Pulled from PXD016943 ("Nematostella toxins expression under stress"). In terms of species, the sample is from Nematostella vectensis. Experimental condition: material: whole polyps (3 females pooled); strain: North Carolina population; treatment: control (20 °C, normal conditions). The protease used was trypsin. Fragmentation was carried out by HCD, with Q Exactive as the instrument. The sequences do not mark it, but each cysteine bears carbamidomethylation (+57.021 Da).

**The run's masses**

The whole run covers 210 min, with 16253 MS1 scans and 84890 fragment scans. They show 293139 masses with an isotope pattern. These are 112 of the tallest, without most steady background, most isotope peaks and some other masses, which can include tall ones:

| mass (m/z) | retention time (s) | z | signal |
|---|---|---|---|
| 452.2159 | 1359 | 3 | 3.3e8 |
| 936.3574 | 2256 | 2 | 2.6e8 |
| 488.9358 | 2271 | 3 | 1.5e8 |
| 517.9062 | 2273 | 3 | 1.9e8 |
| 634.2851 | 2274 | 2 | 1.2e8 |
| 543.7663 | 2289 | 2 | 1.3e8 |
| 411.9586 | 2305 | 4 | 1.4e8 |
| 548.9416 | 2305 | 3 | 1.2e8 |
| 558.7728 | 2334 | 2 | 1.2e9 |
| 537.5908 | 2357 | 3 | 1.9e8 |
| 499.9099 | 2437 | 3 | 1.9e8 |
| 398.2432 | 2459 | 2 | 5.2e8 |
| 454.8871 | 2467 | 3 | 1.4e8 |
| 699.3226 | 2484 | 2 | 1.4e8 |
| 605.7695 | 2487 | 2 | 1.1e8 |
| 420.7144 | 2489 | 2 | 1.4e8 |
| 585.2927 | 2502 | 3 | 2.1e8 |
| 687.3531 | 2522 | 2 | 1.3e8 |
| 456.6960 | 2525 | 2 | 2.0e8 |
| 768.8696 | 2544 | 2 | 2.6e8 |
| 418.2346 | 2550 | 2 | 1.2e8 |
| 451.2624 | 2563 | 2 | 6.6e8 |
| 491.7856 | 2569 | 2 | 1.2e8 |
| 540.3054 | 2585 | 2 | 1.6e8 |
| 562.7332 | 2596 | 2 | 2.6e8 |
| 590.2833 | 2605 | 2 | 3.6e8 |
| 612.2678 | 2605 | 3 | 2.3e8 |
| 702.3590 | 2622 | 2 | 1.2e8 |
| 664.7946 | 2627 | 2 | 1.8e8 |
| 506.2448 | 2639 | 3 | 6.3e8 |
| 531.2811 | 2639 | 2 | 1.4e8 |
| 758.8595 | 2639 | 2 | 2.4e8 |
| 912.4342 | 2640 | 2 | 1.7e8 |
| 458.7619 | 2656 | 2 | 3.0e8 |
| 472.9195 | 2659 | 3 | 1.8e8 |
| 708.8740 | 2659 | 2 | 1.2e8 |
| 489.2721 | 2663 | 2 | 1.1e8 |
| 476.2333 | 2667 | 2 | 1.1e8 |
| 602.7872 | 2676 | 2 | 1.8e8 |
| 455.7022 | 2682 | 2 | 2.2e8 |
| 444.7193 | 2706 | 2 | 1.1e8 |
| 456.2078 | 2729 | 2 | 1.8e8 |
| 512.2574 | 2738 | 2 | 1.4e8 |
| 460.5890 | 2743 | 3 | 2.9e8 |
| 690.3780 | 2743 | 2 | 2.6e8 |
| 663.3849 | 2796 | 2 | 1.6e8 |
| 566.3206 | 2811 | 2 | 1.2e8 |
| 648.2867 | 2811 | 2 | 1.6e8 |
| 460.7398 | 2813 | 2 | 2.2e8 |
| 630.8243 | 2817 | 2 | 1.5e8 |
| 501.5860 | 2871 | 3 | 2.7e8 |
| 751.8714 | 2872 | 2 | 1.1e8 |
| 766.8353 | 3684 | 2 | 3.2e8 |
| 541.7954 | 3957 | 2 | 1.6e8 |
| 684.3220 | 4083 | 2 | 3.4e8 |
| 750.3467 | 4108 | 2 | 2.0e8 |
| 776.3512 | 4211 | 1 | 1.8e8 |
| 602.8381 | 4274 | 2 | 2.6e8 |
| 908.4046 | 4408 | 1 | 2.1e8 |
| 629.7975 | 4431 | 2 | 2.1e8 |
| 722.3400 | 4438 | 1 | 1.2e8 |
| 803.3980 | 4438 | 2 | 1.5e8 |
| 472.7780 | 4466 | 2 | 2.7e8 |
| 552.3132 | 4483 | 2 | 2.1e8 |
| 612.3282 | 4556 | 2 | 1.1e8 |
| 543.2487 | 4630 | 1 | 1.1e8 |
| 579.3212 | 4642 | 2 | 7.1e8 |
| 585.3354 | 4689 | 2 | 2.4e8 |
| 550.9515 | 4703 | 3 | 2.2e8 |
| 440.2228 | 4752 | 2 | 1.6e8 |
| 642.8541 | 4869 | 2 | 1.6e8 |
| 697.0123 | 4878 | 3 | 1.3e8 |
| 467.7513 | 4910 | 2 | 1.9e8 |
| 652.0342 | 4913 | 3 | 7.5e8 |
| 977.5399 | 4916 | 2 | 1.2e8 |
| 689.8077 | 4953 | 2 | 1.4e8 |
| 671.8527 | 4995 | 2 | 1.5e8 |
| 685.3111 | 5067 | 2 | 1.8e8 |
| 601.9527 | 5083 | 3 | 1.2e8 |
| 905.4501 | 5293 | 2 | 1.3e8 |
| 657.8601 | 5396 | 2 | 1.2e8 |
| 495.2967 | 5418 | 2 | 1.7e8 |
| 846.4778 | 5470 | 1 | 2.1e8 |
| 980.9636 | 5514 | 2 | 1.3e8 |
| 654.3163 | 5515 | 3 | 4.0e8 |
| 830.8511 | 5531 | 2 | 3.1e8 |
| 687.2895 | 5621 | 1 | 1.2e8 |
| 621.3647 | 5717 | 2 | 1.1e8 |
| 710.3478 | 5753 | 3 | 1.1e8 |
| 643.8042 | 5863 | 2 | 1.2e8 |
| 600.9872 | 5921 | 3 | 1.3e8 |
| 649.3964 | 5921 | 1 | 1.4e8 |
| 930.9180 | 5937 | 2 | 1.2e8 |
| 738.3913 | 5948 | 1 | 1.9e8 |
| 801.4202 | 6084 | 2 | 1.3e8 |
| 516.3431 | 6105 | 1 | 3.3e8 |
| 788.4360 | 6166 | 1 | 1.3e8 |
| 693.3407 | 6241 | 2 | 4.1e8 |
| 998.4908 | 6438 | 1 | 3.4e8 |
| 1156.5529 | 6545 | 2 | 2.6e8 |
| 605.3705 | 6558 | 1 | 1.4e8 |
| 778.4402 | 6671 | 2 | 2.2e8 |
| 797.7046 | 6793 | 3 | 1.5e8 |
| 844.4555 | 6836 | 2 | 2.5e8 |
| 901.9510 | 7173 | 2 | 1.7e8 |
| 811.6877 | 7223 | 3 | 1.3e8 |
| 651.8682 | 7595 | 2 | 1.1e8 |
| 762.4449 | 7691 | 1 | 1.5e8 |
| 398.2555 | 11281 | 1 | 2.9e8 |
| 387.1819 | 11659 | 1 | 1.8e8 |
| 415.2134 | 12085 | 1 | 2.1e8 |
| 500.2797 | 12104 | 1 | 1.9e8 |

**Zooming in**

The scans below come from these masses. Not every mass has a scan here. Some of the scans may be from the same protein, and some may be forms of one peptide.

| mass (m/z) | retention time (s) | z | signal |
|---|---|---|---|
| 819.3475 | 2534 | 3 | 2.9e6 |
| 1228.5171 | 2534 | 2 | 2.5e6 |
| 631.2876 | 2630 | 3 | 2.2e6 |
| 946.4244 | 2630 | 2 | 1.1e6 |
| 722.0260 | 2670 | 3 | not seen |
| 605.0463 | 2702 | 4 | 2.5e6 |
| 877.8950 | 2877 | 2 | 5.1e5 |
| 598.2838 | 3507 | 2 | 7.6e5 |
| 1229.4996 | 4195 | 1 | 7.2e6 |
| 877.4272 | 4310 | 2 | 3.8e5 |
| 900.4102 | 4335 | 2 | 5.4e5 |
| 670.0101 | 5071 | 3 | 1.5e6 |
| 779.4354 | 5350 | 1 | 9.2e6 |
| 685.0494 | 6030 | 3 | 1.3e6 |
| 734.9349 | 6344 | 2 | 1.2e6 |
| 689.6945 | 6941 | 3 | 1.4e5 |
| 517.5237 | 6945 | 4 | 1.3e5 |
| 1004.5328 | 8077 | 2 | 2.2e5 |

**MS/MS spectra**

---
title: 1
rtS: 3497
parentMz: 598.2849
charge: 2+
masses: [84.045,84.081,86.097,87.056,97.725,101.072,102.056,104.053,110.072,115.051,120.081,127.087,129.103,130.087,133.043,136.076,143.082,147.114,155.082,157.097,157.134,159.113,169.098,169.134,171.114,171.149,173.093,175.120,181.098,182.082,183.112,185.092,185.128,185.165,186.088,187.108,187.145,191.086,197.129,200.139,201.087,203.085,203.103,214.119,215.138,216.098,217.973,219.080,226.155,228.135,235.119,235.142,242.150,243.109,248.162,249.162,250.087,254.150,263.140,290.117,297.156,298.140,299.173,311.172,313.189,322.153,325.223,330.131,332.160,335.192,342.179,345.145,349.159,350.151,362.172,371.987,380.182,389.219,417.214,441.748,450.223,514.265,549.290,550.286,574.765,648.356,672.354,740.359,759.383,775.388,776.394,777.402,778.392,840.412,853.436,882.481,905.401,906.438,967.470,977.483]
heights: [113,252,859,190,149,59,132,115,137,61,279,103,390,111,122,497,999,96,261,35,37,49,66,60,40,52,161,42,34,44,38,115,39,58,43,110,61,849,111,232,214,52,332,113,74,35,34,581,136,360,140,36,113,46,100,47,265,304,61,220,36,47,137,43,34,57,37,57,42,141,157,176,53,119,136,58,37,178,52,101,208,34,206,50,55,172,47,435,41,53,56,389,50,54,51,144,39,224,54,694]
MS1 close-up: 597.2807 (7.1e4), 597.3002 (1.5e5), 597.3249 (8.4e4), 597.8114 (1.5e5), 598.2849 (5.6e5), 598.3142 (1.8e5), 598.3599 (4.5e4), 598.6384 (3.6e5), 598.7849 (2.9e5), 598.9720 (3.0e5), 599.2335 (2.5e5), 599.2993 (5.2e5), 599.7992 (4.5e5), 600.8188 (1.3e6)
Likeliest peptide: SMAEEVVDSTK
Estimated probability: 99%
Alternative assignments: none
Fragment annotation:
147.114  y1
248.162  y2
335.192  y3
450.223  y4
549.290  y5
648.356  y6
777.402  y7
906.438  y8
977.483  y9
219.080  b2
290.117  b3
129.103  y1-18
130.087  y1-17
759.383  y7-18
191.086  a2
330.131  internal AEE
84.045  Imm-E-18
84.081  Imm-K-17
102.056  Imm-E
104.053  Imm-M

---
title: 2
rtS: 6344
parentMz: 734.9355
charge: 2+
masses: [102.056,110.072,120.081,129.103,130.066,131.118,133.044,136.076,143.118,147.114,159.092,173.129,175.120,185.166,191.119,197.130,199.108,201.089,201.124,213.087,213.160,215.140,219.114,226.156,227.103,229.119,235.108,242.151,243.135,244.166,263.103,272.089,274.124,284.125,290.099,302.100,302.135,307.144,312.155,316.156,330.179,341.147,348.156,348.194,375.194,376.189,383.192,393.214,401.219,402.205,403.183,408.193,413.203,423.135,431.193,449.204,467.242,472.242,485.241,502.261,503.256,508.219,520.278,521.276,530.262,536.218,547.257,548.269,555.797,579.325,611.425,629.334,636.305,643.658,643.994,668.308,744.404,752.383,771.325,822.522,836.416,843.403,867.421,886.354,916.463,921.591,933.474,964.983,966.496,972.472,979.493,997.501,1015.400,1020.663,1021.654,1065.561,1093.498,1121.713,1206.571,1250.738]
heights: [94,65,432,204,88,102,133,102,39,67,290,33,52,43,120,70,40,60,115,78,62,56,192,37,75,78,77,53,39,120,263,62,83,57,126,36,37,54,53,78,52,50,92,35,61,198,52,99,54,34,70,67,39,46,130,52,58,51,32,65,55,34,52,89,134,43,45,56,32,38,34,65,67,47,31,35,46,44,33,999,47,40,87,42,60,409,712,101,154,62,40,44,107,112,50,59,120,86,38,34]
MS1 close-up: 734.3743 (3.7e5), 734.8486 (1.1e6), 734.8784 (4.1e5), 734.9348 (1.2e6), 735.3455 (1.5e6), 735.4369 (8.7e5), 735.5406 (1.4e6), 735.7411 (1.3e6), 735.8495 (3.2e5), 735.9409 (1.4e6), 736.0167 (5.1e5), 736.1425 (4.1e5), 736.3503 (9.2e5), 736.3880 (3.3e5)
Likeliest peptide: FAETVVPNPIIIR
Estimated probability: 99%
Alternative assignments: none
Fragment annotation:
175.120  y1
611.425  y5
822.522  y7
921.591  y8
1020.663  y9
1121.713  y10
1250.738  y11
219.114  b2
348.156  b3
449.204  b4
548.269  b5
744.404  b7
431.193  b4-18
530.262  b5-18
629.334  b6-18
191.119  a2
520.278  a5
284.125  internal AET-18
302.135  internal AET
102.056  Imm-E
120.081  Imm-F

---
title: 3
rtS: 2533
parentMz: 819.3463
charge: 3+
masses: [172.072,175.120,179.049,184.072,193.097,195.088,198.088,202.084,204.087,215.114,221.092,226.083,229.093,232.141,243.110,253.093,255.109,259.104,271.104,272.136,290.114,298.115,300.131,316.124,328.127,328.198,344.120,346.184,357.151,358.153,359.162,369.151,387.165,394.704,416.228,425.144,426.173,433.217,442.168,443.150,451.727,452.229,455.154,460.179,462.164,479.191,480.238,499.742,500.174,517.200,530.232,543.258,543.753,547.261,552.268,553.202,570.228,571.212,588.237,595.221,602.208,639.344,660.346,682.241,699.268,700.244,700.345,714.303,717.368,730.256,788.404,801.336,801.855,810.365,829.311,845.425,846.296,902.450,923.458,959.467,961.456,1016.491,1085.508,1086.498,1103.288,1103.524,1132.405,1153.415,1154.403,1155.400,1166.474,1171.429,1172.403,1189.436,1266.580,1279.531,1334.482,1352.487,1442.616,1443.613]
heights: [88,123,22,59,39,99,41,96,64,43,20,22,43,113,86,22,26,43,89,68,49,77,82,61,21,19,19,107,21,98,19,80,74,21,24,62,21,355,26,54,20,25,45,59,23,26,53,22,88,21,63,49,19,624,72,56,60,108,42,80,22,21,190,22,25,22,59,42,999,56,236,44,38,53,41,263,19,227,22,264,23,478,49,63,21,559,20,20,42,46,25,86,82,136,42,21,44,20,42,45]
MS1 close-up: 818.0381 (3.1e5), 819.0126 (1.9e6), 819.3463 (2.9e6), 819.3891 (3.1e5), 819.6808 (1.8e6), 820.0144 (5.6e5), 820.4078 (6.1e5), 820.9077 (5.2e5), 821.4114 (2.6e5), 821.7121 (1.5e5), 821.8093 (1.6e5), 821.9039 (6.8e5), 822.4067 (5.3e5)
Likeliest peptide: GGSSGNGAEEGDNGYSGGGGAGLNSNGR as its M+1 isotope
Estimated probability: 99%
Alternative assignments: none
Fragment annotation:
175.120  y1
232.141  y2
346.184  y3
433.217  y4
547.261  y5
660.346  y6
717.368  y7
788.404  y8
394.704  y8^2
845.425  y9
902.450  y10
451.727  y10^2
959.467  y11
480.238  y11^2
1016.491  y12
1103.524  y13
552.268  y13^2
1266.580  y14
202.084  b3
460.179  b6
517.200  b7
588.237  b8
1132.405  b13
1189.436  b14
1352.487  b15
215.114  y2-17
530.232  y5-17
700.345  y7-17
499.742  y12-18^2
1085.508  y13-18
1086.498  y13-17
543.258  y13-18^2
543.753  y13-17^2
184.072  b3-18
271.104  b4-18
328.127  b5-18
442.168  b6-18
443.150  b6-17
500.174  b7-17
570.228  b8-18
571.212  b8-17
699.268  b9-18
1171.429  b14-18
1172.403  b14-17
1334.482  b15-18
172.072  internal GN
193.097  internal GY-28
221.092  internal GY
229.093  internal GNG
243.110  internal NGA
259.104  internal SGN
298.115  internal NSN-18
300.131  internal GNGA
316.124  internal NSN
344.120  internal GDNG
452.229  y10^2 13C

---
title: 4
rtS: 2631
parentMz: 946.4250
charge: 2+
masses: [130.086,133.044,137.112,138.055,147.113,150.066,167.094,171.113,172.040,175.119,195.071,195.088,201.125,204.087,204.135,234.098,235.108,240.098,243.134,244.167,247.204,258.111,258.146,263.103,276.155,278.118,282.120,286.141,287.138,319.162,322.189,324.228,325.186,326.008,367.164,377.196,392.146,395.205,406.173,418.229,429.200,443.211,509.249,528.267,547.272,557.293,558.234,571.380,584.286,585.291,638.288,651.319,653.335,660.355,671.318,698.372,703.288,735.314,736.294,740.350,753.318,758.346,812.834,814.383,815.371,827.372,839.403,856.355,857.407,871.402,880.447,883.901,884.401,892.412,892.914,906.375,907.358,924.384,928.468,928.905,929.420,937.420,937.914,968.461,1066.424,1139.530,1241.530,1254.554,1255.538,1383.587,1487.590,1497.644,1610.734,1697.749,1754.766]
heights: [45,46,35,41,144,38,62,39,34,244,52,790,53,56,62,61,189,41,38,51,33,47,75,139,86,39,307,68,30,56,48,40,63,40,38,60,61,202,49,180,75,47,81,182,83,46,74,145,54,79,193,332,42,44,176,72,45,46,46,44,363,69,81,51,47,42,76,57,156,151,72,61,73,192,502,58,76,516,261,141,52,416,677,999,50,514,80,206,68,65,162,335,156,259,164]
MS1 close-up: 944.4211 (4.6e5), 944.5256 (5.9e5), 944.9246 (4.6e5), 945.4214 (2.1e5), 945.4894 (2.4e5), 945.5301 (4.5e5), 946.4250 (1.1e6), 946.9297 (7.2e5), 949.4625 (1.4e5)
Likeliest peptide: HGSINEDGNPGYGGSQFR
Estimated probability: 99%
Alternative assignments: none
Fragment annotation:
175.119  y1
322.189  y2
651.319  y6
814.383  y7
871.402  y8
968.461  y9
1139.530  y11
1254.554  y12
1383.587  y13
1497.644  y14
1610.734  y15
1697.749  y16
1754.766  y17
195.088  b2
282.120  b3
395.205  b4
509.249  b5
638.288  b6
753.318  b7
924.384  b9
1241.530  b12
377.196  b4-18
735.314  b7-18
736.294  b7-17
906.375  b9-18
907.358  b9-17
167.094  a2
937.420  p-18^2
937.914  p-17^2
201.125  internal SI
258.146  internal GSI

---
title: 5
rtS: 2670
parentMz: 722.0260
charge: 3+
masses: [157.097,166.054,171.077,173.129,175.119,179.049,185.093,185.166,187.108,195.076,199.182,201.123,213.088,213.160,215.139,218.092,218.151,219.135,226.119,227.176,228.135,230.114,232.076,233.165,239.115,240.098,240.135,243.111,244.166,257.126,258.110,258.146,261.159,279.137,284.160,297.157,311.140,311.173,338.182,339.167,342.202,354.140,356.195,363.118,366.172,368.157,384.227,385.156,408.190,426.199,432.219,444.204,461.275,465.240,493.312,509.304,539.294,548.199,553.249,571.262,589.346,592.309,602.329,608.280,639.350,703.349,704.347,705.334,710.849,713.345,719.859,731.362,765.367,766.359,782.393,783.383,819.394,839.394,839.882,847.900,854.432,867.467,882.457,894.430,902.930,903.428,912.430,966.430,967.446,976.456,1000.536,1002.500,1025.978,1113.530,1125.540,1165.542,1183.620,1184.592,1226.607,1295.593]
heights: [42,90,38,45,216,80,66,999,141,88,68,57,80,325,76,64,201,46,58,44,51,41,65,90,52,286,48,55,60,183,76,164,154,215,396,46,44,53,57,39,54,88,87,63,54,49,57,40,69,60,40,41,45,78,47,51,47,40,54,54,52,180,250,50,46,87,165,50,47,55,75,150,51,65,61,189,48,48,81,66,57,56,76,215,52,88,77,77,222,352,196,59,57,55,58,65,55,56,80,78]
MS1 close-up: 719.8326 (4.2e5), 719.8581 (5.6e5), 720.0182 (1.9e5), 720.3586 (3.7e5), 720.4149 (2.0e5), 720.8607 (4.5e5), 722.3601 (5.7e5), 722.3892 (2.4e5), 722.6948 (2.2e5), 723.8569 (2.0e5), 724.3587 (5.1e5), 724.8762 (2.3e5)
Likeliest peptide: LVEQQEQETGKYEGIQER
Estimated probability: 99%
Alternative assignments: none
Fragment annotation:
175.119  y1
432.219  y3
602.329  y5
731.362  y6
894.430  y7
847.900  y14^2
976.456  y16^2
1025.978  y17^2
213.160  b2
342.202  b3
713.345  y6-18
710.849  y12-17^2
839.394  y14-17^2
902.930  y15-18^2
903.428  y15-17^2
967.446  b8-17
185.166  a2

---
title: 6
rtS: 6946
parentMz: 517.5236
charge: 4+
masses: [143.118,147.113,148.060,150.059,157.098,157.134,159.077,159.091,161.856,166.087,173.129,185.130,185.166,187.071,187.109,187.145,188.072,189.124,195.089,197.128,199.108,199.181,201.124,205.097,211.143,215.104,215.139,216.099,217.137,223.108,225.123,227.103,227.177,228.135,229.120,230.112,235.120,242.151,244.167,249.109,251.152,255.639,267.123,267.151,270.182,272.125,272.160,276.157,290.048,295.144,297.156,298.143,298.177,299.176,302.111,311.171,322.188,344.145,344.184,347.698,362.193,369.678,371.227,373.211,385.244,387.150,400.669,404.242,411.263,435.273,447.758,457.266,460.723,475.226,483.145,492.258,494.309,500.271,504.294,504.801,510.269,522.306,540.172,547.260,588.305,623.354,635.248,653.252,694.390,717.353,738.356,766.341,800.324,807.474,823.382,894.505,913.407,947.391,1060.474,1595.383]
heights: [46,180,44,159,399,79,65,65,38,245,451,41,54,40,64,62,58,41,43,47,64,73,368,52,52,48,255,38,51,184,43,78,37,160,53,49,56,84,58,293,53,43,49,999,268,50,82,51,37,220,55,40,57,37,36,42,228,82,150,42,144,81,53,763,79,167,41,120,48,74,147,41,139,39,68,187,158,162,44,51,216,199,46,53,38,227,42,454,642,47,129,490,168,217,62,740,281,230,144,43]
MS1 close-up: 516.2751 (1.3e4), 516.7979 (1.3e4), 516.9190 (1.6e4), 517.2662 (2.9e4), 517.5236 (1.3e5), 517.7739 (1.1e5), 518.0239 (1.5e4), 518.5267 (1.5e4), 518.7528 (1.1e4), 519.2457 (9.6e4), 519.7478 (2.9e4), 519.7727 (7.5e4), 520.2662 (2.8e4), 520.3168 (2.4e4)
Likeliest peptide: FFLGHDDDIISLALHPEK
Estimated probability: 99%
Alternative assignments: none
Fragment annotation:
147.113  y1
276.157  y2
373.211  y3
187.109  y3^2
510.269  y4
255.639  y4^2
623.354  y5
694.390  y6
347.698  y6^2
807.474  y7
404.242  y7^2
894.505  y8
447.758  y8^2
504.294  y9^2
295.144  b2
947.391  b8
1060.474  b9
492.258  y4-18
267.151  a2
272.160  internal SLA
322.188  internal ALH
344.145  internal DDI
385.244  internal ISLA
435.273  internal LALH
483.145  internal HDDD
504.801  y9^2 13C

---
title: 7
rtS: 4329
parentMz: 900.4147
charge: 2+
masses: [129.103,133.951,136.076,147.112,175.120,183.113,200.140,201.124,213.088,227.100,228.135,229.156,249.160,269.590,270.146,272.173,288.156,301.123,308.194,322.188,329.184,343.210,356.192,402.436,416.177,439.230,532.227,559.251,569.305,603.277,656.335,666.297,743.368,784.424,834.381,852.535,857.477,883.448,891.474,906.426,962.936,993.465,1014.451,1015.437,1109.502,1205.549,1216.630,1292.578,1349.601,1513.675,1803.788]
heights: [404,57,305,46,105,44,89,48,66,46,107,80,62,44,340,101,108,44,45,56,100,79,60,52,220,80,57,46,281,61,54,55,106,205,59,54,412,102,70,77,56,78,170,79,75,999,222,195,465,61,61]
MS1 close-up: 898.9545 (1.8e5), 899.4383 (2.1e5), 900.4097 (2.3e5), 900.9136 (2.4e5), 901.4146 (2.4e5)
Likeliest peptide: SSLYGSPDSYSPSEAPR
Estimated probability: 95%
Alternative assignments: none
Fragment annotation:
175.120  y1
272.173  y2
343.210  y3
656.335  y6
743.368  y7
906.426  y8
993.465  y9
1205.549  y11
603.277  y11^2
1292.578  y12
1349.601  y13
288.156  b3
666.297  y13-18^2
270.146  b3-18
183.113  internal SL-18
201.124  internal SL
213.088  internal PD
136.076  Imm-Y

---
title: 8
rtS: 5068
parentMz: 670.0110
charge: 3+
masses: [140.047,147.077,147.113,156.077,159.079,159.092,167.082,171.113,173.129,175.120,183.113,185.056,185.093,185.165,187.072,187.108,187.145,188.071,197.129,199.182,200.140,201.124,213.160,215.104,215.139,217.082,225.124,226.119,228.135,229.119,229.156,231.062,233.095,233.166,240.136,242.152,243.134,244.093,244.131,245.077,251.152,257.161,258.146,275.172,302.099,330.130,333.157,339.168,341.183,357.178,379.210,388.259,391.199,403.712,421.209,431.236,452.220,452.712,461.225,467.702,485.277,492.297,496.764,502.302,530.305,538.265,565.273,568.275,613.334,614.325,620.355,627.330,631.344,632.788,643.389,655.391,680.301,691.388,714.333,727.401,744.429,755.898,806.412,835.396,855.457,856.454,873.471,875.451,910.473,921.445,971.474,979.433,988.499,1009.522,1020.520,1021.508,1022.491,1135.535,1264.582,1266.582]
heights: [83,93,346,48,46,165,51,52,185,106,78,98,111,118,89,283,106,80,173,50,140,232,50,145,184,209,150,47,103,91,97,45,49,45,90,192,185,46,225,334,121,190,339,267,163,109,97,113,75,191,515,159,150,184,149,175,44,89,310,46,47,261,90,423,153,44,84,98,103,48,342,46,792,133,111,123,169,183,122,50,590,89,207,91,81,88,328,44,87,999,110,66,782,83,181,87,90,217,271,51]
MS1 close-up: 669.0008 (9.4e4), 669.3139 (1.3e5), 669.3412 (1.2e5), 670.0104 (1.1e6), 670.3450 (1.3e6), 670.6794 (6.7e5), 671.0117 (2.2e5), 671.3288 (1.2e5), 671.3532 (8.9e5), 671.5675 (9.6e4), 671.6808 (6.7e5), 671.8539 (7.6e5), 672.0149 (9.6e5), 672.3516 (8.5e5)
Likeliest peptide: IQHLQADDVDELENLQK
Estimated probability: 99%
Alternative assignments: none
Fragment annotation:
147.113  y1
275.172  y2
388.259  y3
502.302  y4
631.344  y5
744.429  y6
873.471  y7
988.499  y8
242.152  b2
379.210  b3
492.297  b4
620.355  b5
691.388  b6
806.412  b7
403.712  b7^2
921.445  b8
461.225  b8^2
1020.520  b9
1135.535  b10
568.275  b10^2
1264.582  b11
632.788  b11^2
257.161  y2-18
258.146  y2-17
485.277  y4-17
613.334  y5-18
614.325  y5-17
727.401  y6-17
855.457  y7-18
856.454  y7-17
971.474  y8-17
225.124  b2-17
452.220  b8-18^2
452.712  b8-17^2
159.079  internal AD-28
187.072  internal AD
187.108  internal DV-28
200.140  internal NL-28
215.104  internal DV
215.139  internal EL-28
217.082  internal DE-28
228.135  internal NL
231.062  internal DD
243.134  internal EL
244.093  internal EN
245.077  internal DE
251.152  internal HL
302.099  internal ADD
330.130  internal DDV
339.168  internal LEN-18
357.178  internal LEN

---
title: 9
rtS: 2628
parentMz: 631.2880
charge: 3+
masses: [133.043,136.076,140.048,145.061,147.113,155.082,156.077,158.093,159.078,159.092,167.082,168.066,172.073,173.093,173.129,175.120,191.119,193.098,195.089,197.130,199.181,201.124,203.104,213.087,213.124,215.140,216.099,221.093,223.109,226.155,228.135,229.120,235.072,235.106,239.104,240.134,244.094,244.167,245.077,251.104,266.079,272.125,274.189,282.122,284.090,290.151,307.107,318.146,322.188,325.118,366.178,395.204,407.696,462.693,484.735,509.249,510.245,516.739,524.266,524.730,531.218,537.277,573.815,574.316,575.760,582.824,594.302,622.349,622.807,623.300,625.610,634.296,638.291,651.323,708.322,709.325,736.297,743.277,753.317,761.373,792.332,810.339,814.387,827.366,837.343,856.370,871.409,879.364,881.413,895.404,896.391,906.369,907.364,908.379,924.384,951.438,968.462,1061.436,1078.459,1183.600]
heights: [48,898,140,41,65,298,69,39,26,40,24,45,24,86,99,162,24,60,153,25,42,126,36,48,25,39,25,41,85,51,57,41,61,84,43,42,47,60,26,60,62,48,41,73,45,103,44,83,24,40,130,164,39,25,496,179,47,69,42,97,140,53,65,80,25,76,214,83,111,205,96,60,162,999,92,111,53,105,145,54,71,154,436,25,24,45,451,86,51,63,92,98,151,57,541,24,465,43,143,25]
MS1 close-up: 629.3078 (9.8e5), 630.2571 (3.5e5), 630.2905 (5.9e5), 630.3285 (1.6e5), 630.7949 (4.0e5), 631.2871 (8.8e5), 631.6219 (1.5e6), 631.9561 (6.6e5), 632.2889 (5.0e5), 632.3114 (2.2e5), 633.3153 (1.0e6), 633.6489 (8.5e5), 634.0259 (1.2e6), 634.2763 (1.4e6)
The same neutral mass as scan 4, in a different charge state and at about the same time. The peaks in common include scan 4's b7, b9, y1, y2, y6, y7, y8 and y9.
Likeliest peptide: HGSINEDGNPGYGGSQFR
Estimated probability: 99%
Alternative assignments: none
Fragment annotation:
175.120  y1
322.188  y2
537.277  y4
594.302  y5
651.323  y6
814.387  y7
407.696  y7^2
871.409  y8
968.462  y9
484.735  y9^2
195.089  b2
282.122  b3
395.204  b4
509.249  b5
638.291  b6
753.317  b7
810.339  b8
924.384  b9
462.693  b9^2
1078.459  b11
158.093  y1-17
634.296  y6-17
951.438  y9-17
736.297  b7-17
792.332  b8-18
906.369  b9-18
907.364  b9-17
1061.436  b11-17
531.218  b11-17^2
896.391  a9
625.610  p-17^3
145.061  internal GS
155.082  internal PG
172.073  internal GN
173.129  internal SI-28
193.098  internal GY-28
201.124  internal SI
216.099  internal SQ
221.093  internal GY
228.135  internal IN
244.094  internal NE
245.077  internal ED
318.146  internal PGY
136.076  Imm-Y

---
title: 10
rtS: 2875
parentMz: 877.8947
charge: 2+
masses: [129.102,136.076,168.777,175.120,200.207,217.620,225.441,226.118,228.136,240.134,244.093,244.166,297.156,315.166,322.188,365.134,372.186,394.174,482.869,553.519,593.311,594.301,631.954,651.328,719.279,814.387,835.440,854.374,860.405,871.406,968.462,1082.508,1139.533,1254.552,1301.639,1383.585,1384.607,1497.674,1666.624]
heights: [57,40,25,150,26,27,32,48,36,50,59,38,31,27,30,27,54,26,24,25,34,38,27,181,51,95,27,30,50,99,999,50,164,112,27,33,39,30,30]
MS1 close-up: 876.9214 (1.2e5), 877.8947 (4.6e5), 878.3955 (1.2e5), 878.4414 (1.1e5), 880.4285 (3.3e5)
Compared with scan 4, the neutral mass is about 137.06 Da lighter. The peaks in common include that scan's y2, y6, y7, y8, y9, y11, y12 and y13. Shifted by that mass: that scan's b5 to 372.186 (b4 here).
Likeliest peptide: GSINEDGNPGYGGSQFR
Estimated probability: 99%
Alternative assignments: none
Fragment annotation:
175.120  y1
322.188  y2
594.301  y5
651.328  y6
814.387  y7
871.406  y8
968.462  y9
1082.508  y10
1139.533  y11
1254.552  y12
1383.585  y13
372.186  b4
854.374  y8-17
240.134  b3-18
228.136  internal IN
244.093  internal NE
297.156  internal SIN-18
315.166  internal SIN
136.076  Imm-Y

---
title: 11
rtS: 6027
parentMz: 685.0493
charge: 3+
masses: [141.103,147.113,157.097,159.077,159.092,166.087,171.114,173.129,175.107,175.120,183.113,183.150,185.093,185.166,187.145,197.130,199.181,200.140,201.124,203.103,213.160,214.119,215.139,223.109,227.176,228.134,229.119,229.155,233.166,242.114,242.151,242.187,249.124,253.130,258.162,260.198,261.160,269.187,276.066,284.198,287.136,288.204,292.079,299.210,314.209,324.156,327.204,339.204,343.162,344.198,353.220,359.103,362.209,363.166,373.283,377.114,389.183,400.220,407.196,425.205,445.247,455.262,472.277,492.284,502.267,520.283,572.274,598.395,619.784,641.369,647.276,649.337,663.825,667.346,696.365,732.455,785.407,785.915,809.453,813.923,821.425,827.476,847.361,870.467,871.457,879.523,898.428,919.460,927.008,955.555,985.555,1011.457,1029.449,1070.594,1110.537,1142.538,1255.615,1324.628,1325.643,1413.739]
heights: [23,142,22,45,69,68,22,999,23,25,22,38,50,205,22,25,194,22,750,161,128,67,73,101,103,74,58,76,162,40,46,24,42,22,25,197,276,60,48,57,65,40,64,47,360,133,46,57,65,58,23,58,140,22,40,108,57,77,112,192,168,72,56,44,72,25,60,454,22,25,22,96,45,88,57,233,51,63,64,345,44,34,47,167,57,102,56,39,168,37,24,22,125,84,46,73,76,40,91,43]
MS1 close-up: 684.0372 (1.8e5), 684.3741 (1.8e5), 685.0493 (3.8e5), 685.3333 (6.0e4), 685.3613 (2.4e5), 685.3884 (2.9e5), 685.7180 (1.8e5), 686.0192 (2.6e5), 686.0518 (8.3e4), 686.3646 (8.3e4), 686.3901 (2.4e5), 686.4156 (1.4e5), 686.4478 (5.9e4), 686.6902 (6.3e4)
Likeliest peptide: SILLGGVEDVDKNDPQLLK
Estimated probability: 99%
Alternative assignments: none
Fragment annotation:
147.113  y1
260.198  y2
373.283  y3
187.145  y3^2
598.395  y5
955.555  y8
1070.594  y9
1413.739  y12
785.407  y14^2
813.923  y15^2
870.467  y16^2
927.008  y17^2
201.124  b2
314.209  b3
242.187  y2-18
809.453  y7-18
183.113  b2-18
173.129  a2
157.097  internal GV
171.114  internal LG
199.181  internal IL-28
214.119  internal GGV
227.176  internal IL
228.134  internal LGG
229.119  internal VE
242.151  internal QL
284.198  internal LLG
327.204  internal LGGV
339.204  internal PQL
343.162  internal GGVE
785.915  y14^2 13C

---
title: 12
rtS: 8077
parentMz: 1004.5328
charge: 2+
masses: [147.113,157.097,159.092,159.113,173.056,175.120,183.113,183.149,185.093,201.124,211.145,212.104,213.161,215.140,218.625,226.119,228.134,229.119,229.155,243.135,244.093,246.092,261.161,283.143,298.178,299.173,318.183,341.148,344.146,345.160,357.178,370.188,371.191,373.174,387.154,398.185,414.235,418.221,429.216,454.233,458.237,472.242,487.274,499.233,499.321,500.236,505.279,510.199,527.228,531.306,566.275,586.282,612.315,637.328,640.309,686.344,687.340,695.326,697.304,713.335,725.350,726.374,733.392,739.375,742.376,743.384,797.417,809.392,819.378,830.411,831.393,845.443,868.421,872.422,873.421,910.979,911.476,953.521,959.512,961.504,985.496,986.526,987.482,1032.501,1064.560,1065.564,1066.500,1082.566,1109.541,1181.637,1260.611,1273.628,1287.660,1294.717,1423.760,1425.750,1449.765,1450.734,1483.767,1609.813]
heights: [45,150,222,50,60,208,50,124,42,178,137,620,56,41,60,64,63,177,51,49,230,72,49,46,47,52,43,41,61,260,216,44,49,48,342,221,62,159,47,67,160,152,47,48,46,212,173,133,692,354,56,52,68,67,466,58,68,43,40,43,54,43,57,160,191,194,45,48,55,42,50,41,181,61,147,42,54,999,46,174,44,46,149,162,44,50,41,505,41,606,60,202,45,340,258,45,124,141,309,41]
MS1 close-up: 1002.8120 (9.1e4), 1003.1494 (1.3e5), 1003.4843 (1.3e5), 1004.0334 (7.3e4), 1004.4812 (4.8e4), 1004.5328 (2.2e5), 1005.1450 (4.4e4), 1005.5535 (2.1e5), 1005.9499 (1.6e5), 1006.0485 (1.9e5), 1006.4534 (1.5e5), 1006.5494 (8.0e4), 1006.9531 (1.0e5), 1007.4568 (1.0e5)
Likeliest peptide: not identified

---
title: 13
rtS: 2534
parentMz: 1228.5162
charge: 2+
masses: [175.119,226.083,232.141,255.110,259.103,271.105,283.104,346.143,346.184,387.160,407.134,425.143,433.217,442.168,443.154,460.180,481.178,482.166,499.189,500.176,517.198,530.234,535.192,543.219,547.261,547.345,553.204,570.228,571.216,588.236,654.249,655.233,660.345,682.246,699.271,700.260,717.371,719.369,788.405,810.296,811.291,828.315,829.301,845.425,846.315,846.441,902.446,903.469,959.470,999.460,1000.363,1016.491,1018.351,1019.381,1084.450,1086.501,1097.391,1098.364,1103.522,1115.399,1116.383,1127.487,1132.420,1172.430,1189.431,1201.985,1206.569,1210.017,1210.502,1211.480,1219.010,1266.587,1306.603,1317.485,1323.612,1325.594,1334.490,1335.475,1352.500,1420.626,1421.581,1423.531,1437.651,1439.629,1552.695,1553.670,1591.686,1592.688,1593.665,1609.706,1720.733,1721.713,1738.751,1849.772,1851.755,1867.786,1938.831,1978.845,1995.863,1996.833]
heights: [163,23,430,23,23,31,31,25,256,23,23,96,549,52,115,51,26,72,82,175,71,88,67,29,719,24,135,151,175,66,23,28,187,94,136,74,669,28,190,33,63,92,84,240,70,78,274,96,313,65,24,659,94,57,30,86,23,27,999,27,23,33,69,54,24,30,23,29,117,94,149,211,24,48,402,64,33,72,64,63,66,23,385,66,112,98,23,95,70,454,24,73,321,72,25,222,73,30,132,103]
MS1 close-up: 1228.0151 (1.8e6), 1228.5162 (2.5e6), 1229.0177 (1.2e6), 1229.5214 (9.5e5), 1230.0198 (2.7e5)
Likeliest peptide: GGSSGNGAEEGDNGYSGGGGAGLNSNGR as its M+1 isotope
Estimated probability: 99%
Alternative assignments: none
Fragment annotation:
175.119  y1
232.141  y2
346.184  y3
433.217  y4
547.261  y5
660.345  y6
717.371  y7
788.405  y8
845.425  y9
902.446  y10
959.470  y11
1016.491  y12
1103.522  y13
1266.587  y14
1323.612  y15
1437.651  y16
1552.695  y17
1609.706  y18
1738.751  y19
1867.786  y20
1938.831  y21
1995.863  y22
1127.487  y25^2
460.180  b6
517.198  b7
588.236  b8
846.315  b10
1132.420  b13
1189.431  b14
1352.500  b15
530.234  y5-17
999.460  y12-17
1086.501  y13-17
1420.626  y16-17
1591.686  y18-18
1592.688  y18-17
1720.733  y19-18
1721.713  y19-17
1849.772  y20-18
1978.845  y22-17
271.105  b4-18
442.168  b6-18
443.154  b6-17
499.189  b7-18
500.176  b7-17
570.228  b8-18
571.216  b8-17
699.271  b9-18
700.260  b9-17
828.315  b10-18
829.301  b10-17
1000.363  b12-18
1115.399  b13-17
1334.490  b15-18
1335.475  b15-17
1219.010  p-18^2
259.103  internal SGN

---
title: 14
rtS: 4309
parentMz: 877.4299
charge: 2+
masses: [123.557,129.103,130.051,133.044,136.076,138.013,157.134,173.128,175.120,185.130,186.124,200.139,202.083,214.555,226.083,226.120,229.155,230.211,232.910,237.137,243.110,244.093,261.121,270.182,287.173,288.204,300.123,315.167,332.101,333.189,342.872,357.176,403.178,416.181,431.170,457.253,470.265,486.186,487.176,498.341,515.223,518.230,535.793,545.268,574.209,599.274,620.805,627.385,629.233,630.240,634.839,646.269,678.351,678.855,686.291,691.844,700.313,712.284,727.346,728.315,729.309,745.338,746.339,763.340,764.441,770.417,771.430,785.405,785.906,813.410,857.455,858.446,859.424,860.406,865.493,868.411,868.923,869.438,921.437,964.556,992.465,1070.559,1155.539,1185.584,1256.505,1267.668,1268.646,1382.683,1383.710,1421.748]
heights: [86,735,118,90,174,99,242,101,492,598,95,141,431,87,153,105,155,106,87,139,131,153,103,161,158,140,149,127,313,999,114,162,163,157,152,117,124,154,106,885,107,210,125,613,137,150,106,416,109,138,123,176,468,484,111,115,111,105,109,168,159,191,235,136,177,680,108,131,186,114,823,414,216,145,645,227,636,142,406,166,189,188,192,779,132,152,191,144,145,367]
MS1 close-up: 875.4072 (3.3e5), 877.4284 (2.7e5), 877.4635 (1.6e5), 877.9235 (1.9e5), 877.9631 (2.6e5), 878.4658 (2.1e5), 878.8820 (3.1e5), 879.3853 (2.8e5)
Likeliest peptide: (ac)-SNQDSSEVTHEPLLR
Estimated probability: 99%
Alternative assignments: none
Fragment annotation:
175.120  y1
288.204  y2
498.341  y4
627.385  y5
764.441  y6
865.493  y7
964.556  y8
1267.668  y11
1382.683  y12
691.844  y12^2
130.051  b1
244.093  b2
487.176  b4
574.209  b5
1256.505  b11
226.083  b2-18
868.411  p-18^2
868.923  p-17^2

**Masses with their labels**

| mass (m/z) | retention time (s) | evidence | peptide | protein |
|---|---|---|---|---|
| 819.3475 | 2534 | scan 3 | GGSSGNGAEEGDNGYSGGGGAGLNSNGR as its M+1 isotope | Uncharacterized protein (A7S917) |
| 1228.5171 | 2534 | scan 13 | GGSSGNGAEEGDNGYSGGGGAGLNSNGR as its M+1 isotope | Uncharacterized protein (A7S917) |
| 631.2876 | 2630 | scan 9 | HGSINEDGNPGYGGSQFR | Uncharacterized protein (A7S917) |
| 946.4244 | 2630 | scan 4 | HGSINEDGNPGYGGSQFR | Uncharacterized protein (A7S917) |
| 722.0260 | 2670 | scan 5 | LVEQQEQETGKYEGIQER | Hepatocyte growth factor-regulated tyrosine kinase substrate helical domain-containing protein (A7RUJ3) |
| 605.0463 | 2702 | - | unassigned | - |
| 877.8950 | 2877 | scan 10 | GSINEDGNPGYGGSQFR | Uncharacterized protein (A7S917) |
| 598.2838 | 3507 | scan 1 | SMAEEVVDSTK | Cystatin domain-containing protein (A7S0K4) |
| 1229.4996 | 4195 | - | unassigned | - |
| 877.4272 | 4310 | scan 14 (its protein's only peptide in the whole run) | (ac)-SNQDSSEVTHEPLLR | Endothelin-converting enzyme 1 (A7SSB1) (rests on one peptide) |
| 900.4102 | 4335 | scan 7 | SSLYGSPDSYSPSEAPR | Hepatocyte growth factor-regulated tyrosine kinase substrate helical domain-containing protein (A7RUJ3) |
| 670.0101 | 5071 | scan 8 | IQHLQADDVDELENLQK | RNA helicase (A7RPJ2) |
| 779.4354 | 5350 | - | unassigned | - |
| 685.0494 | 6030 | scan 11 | SILLGGVEDVDKNDPQLLK | Cystatin domain-containing protein (A7S0K4) |
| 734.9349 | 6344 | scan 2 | FAETVVPNPIIIR | RNA helicase (A7RPJ2) |
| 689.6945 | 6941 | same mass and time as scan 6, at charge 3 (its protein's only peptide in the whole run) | FFLGHDDDIISLALHPEK | Echinoderm microtubule-associated protein-like 6 (A7RIZ6) (rests on one peptide) |
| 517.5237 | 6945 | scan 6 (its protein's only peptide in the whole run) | FFLGHDDDIISLALHPEK | Echinoderm microtubule-associated protein-like 6 (A7RIZ6) (rests on one peptide) |
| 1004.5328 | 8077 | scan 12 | unassigned | - |

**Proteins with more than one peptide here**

- Scans 1 and 11: 2 peptides of Cystatin domain-containing protein (NEMVEDRAFT_v1g204929, A7S0K4). These scans cover residues 21-39 and 58-68 of its 201 residues.
- Scans 2 and 8: 2 peptides of RNA helicase (NEMVEDRAFT_v1g89179, A7RPJ2). These scans cover residues 238-250 and 417-433 of its 433 residues.
- Scans 3, 4, 9, 10 and 13: 3 peptides of Uncharacterized protein (NEMVEDRAFT_v1g243682, A7S917). These scans cover residues 388-433 of its 540 residues.
- Scans 5 and 7: 2 peptides of Hepatocyte growth factor-regulated tyrosine kinase substrate helical domain-containing protein (NEMVEDRAFT_v1g202369, A7RUJ3). These scans cover residues 7-23 and 183-200 of its 607 residues.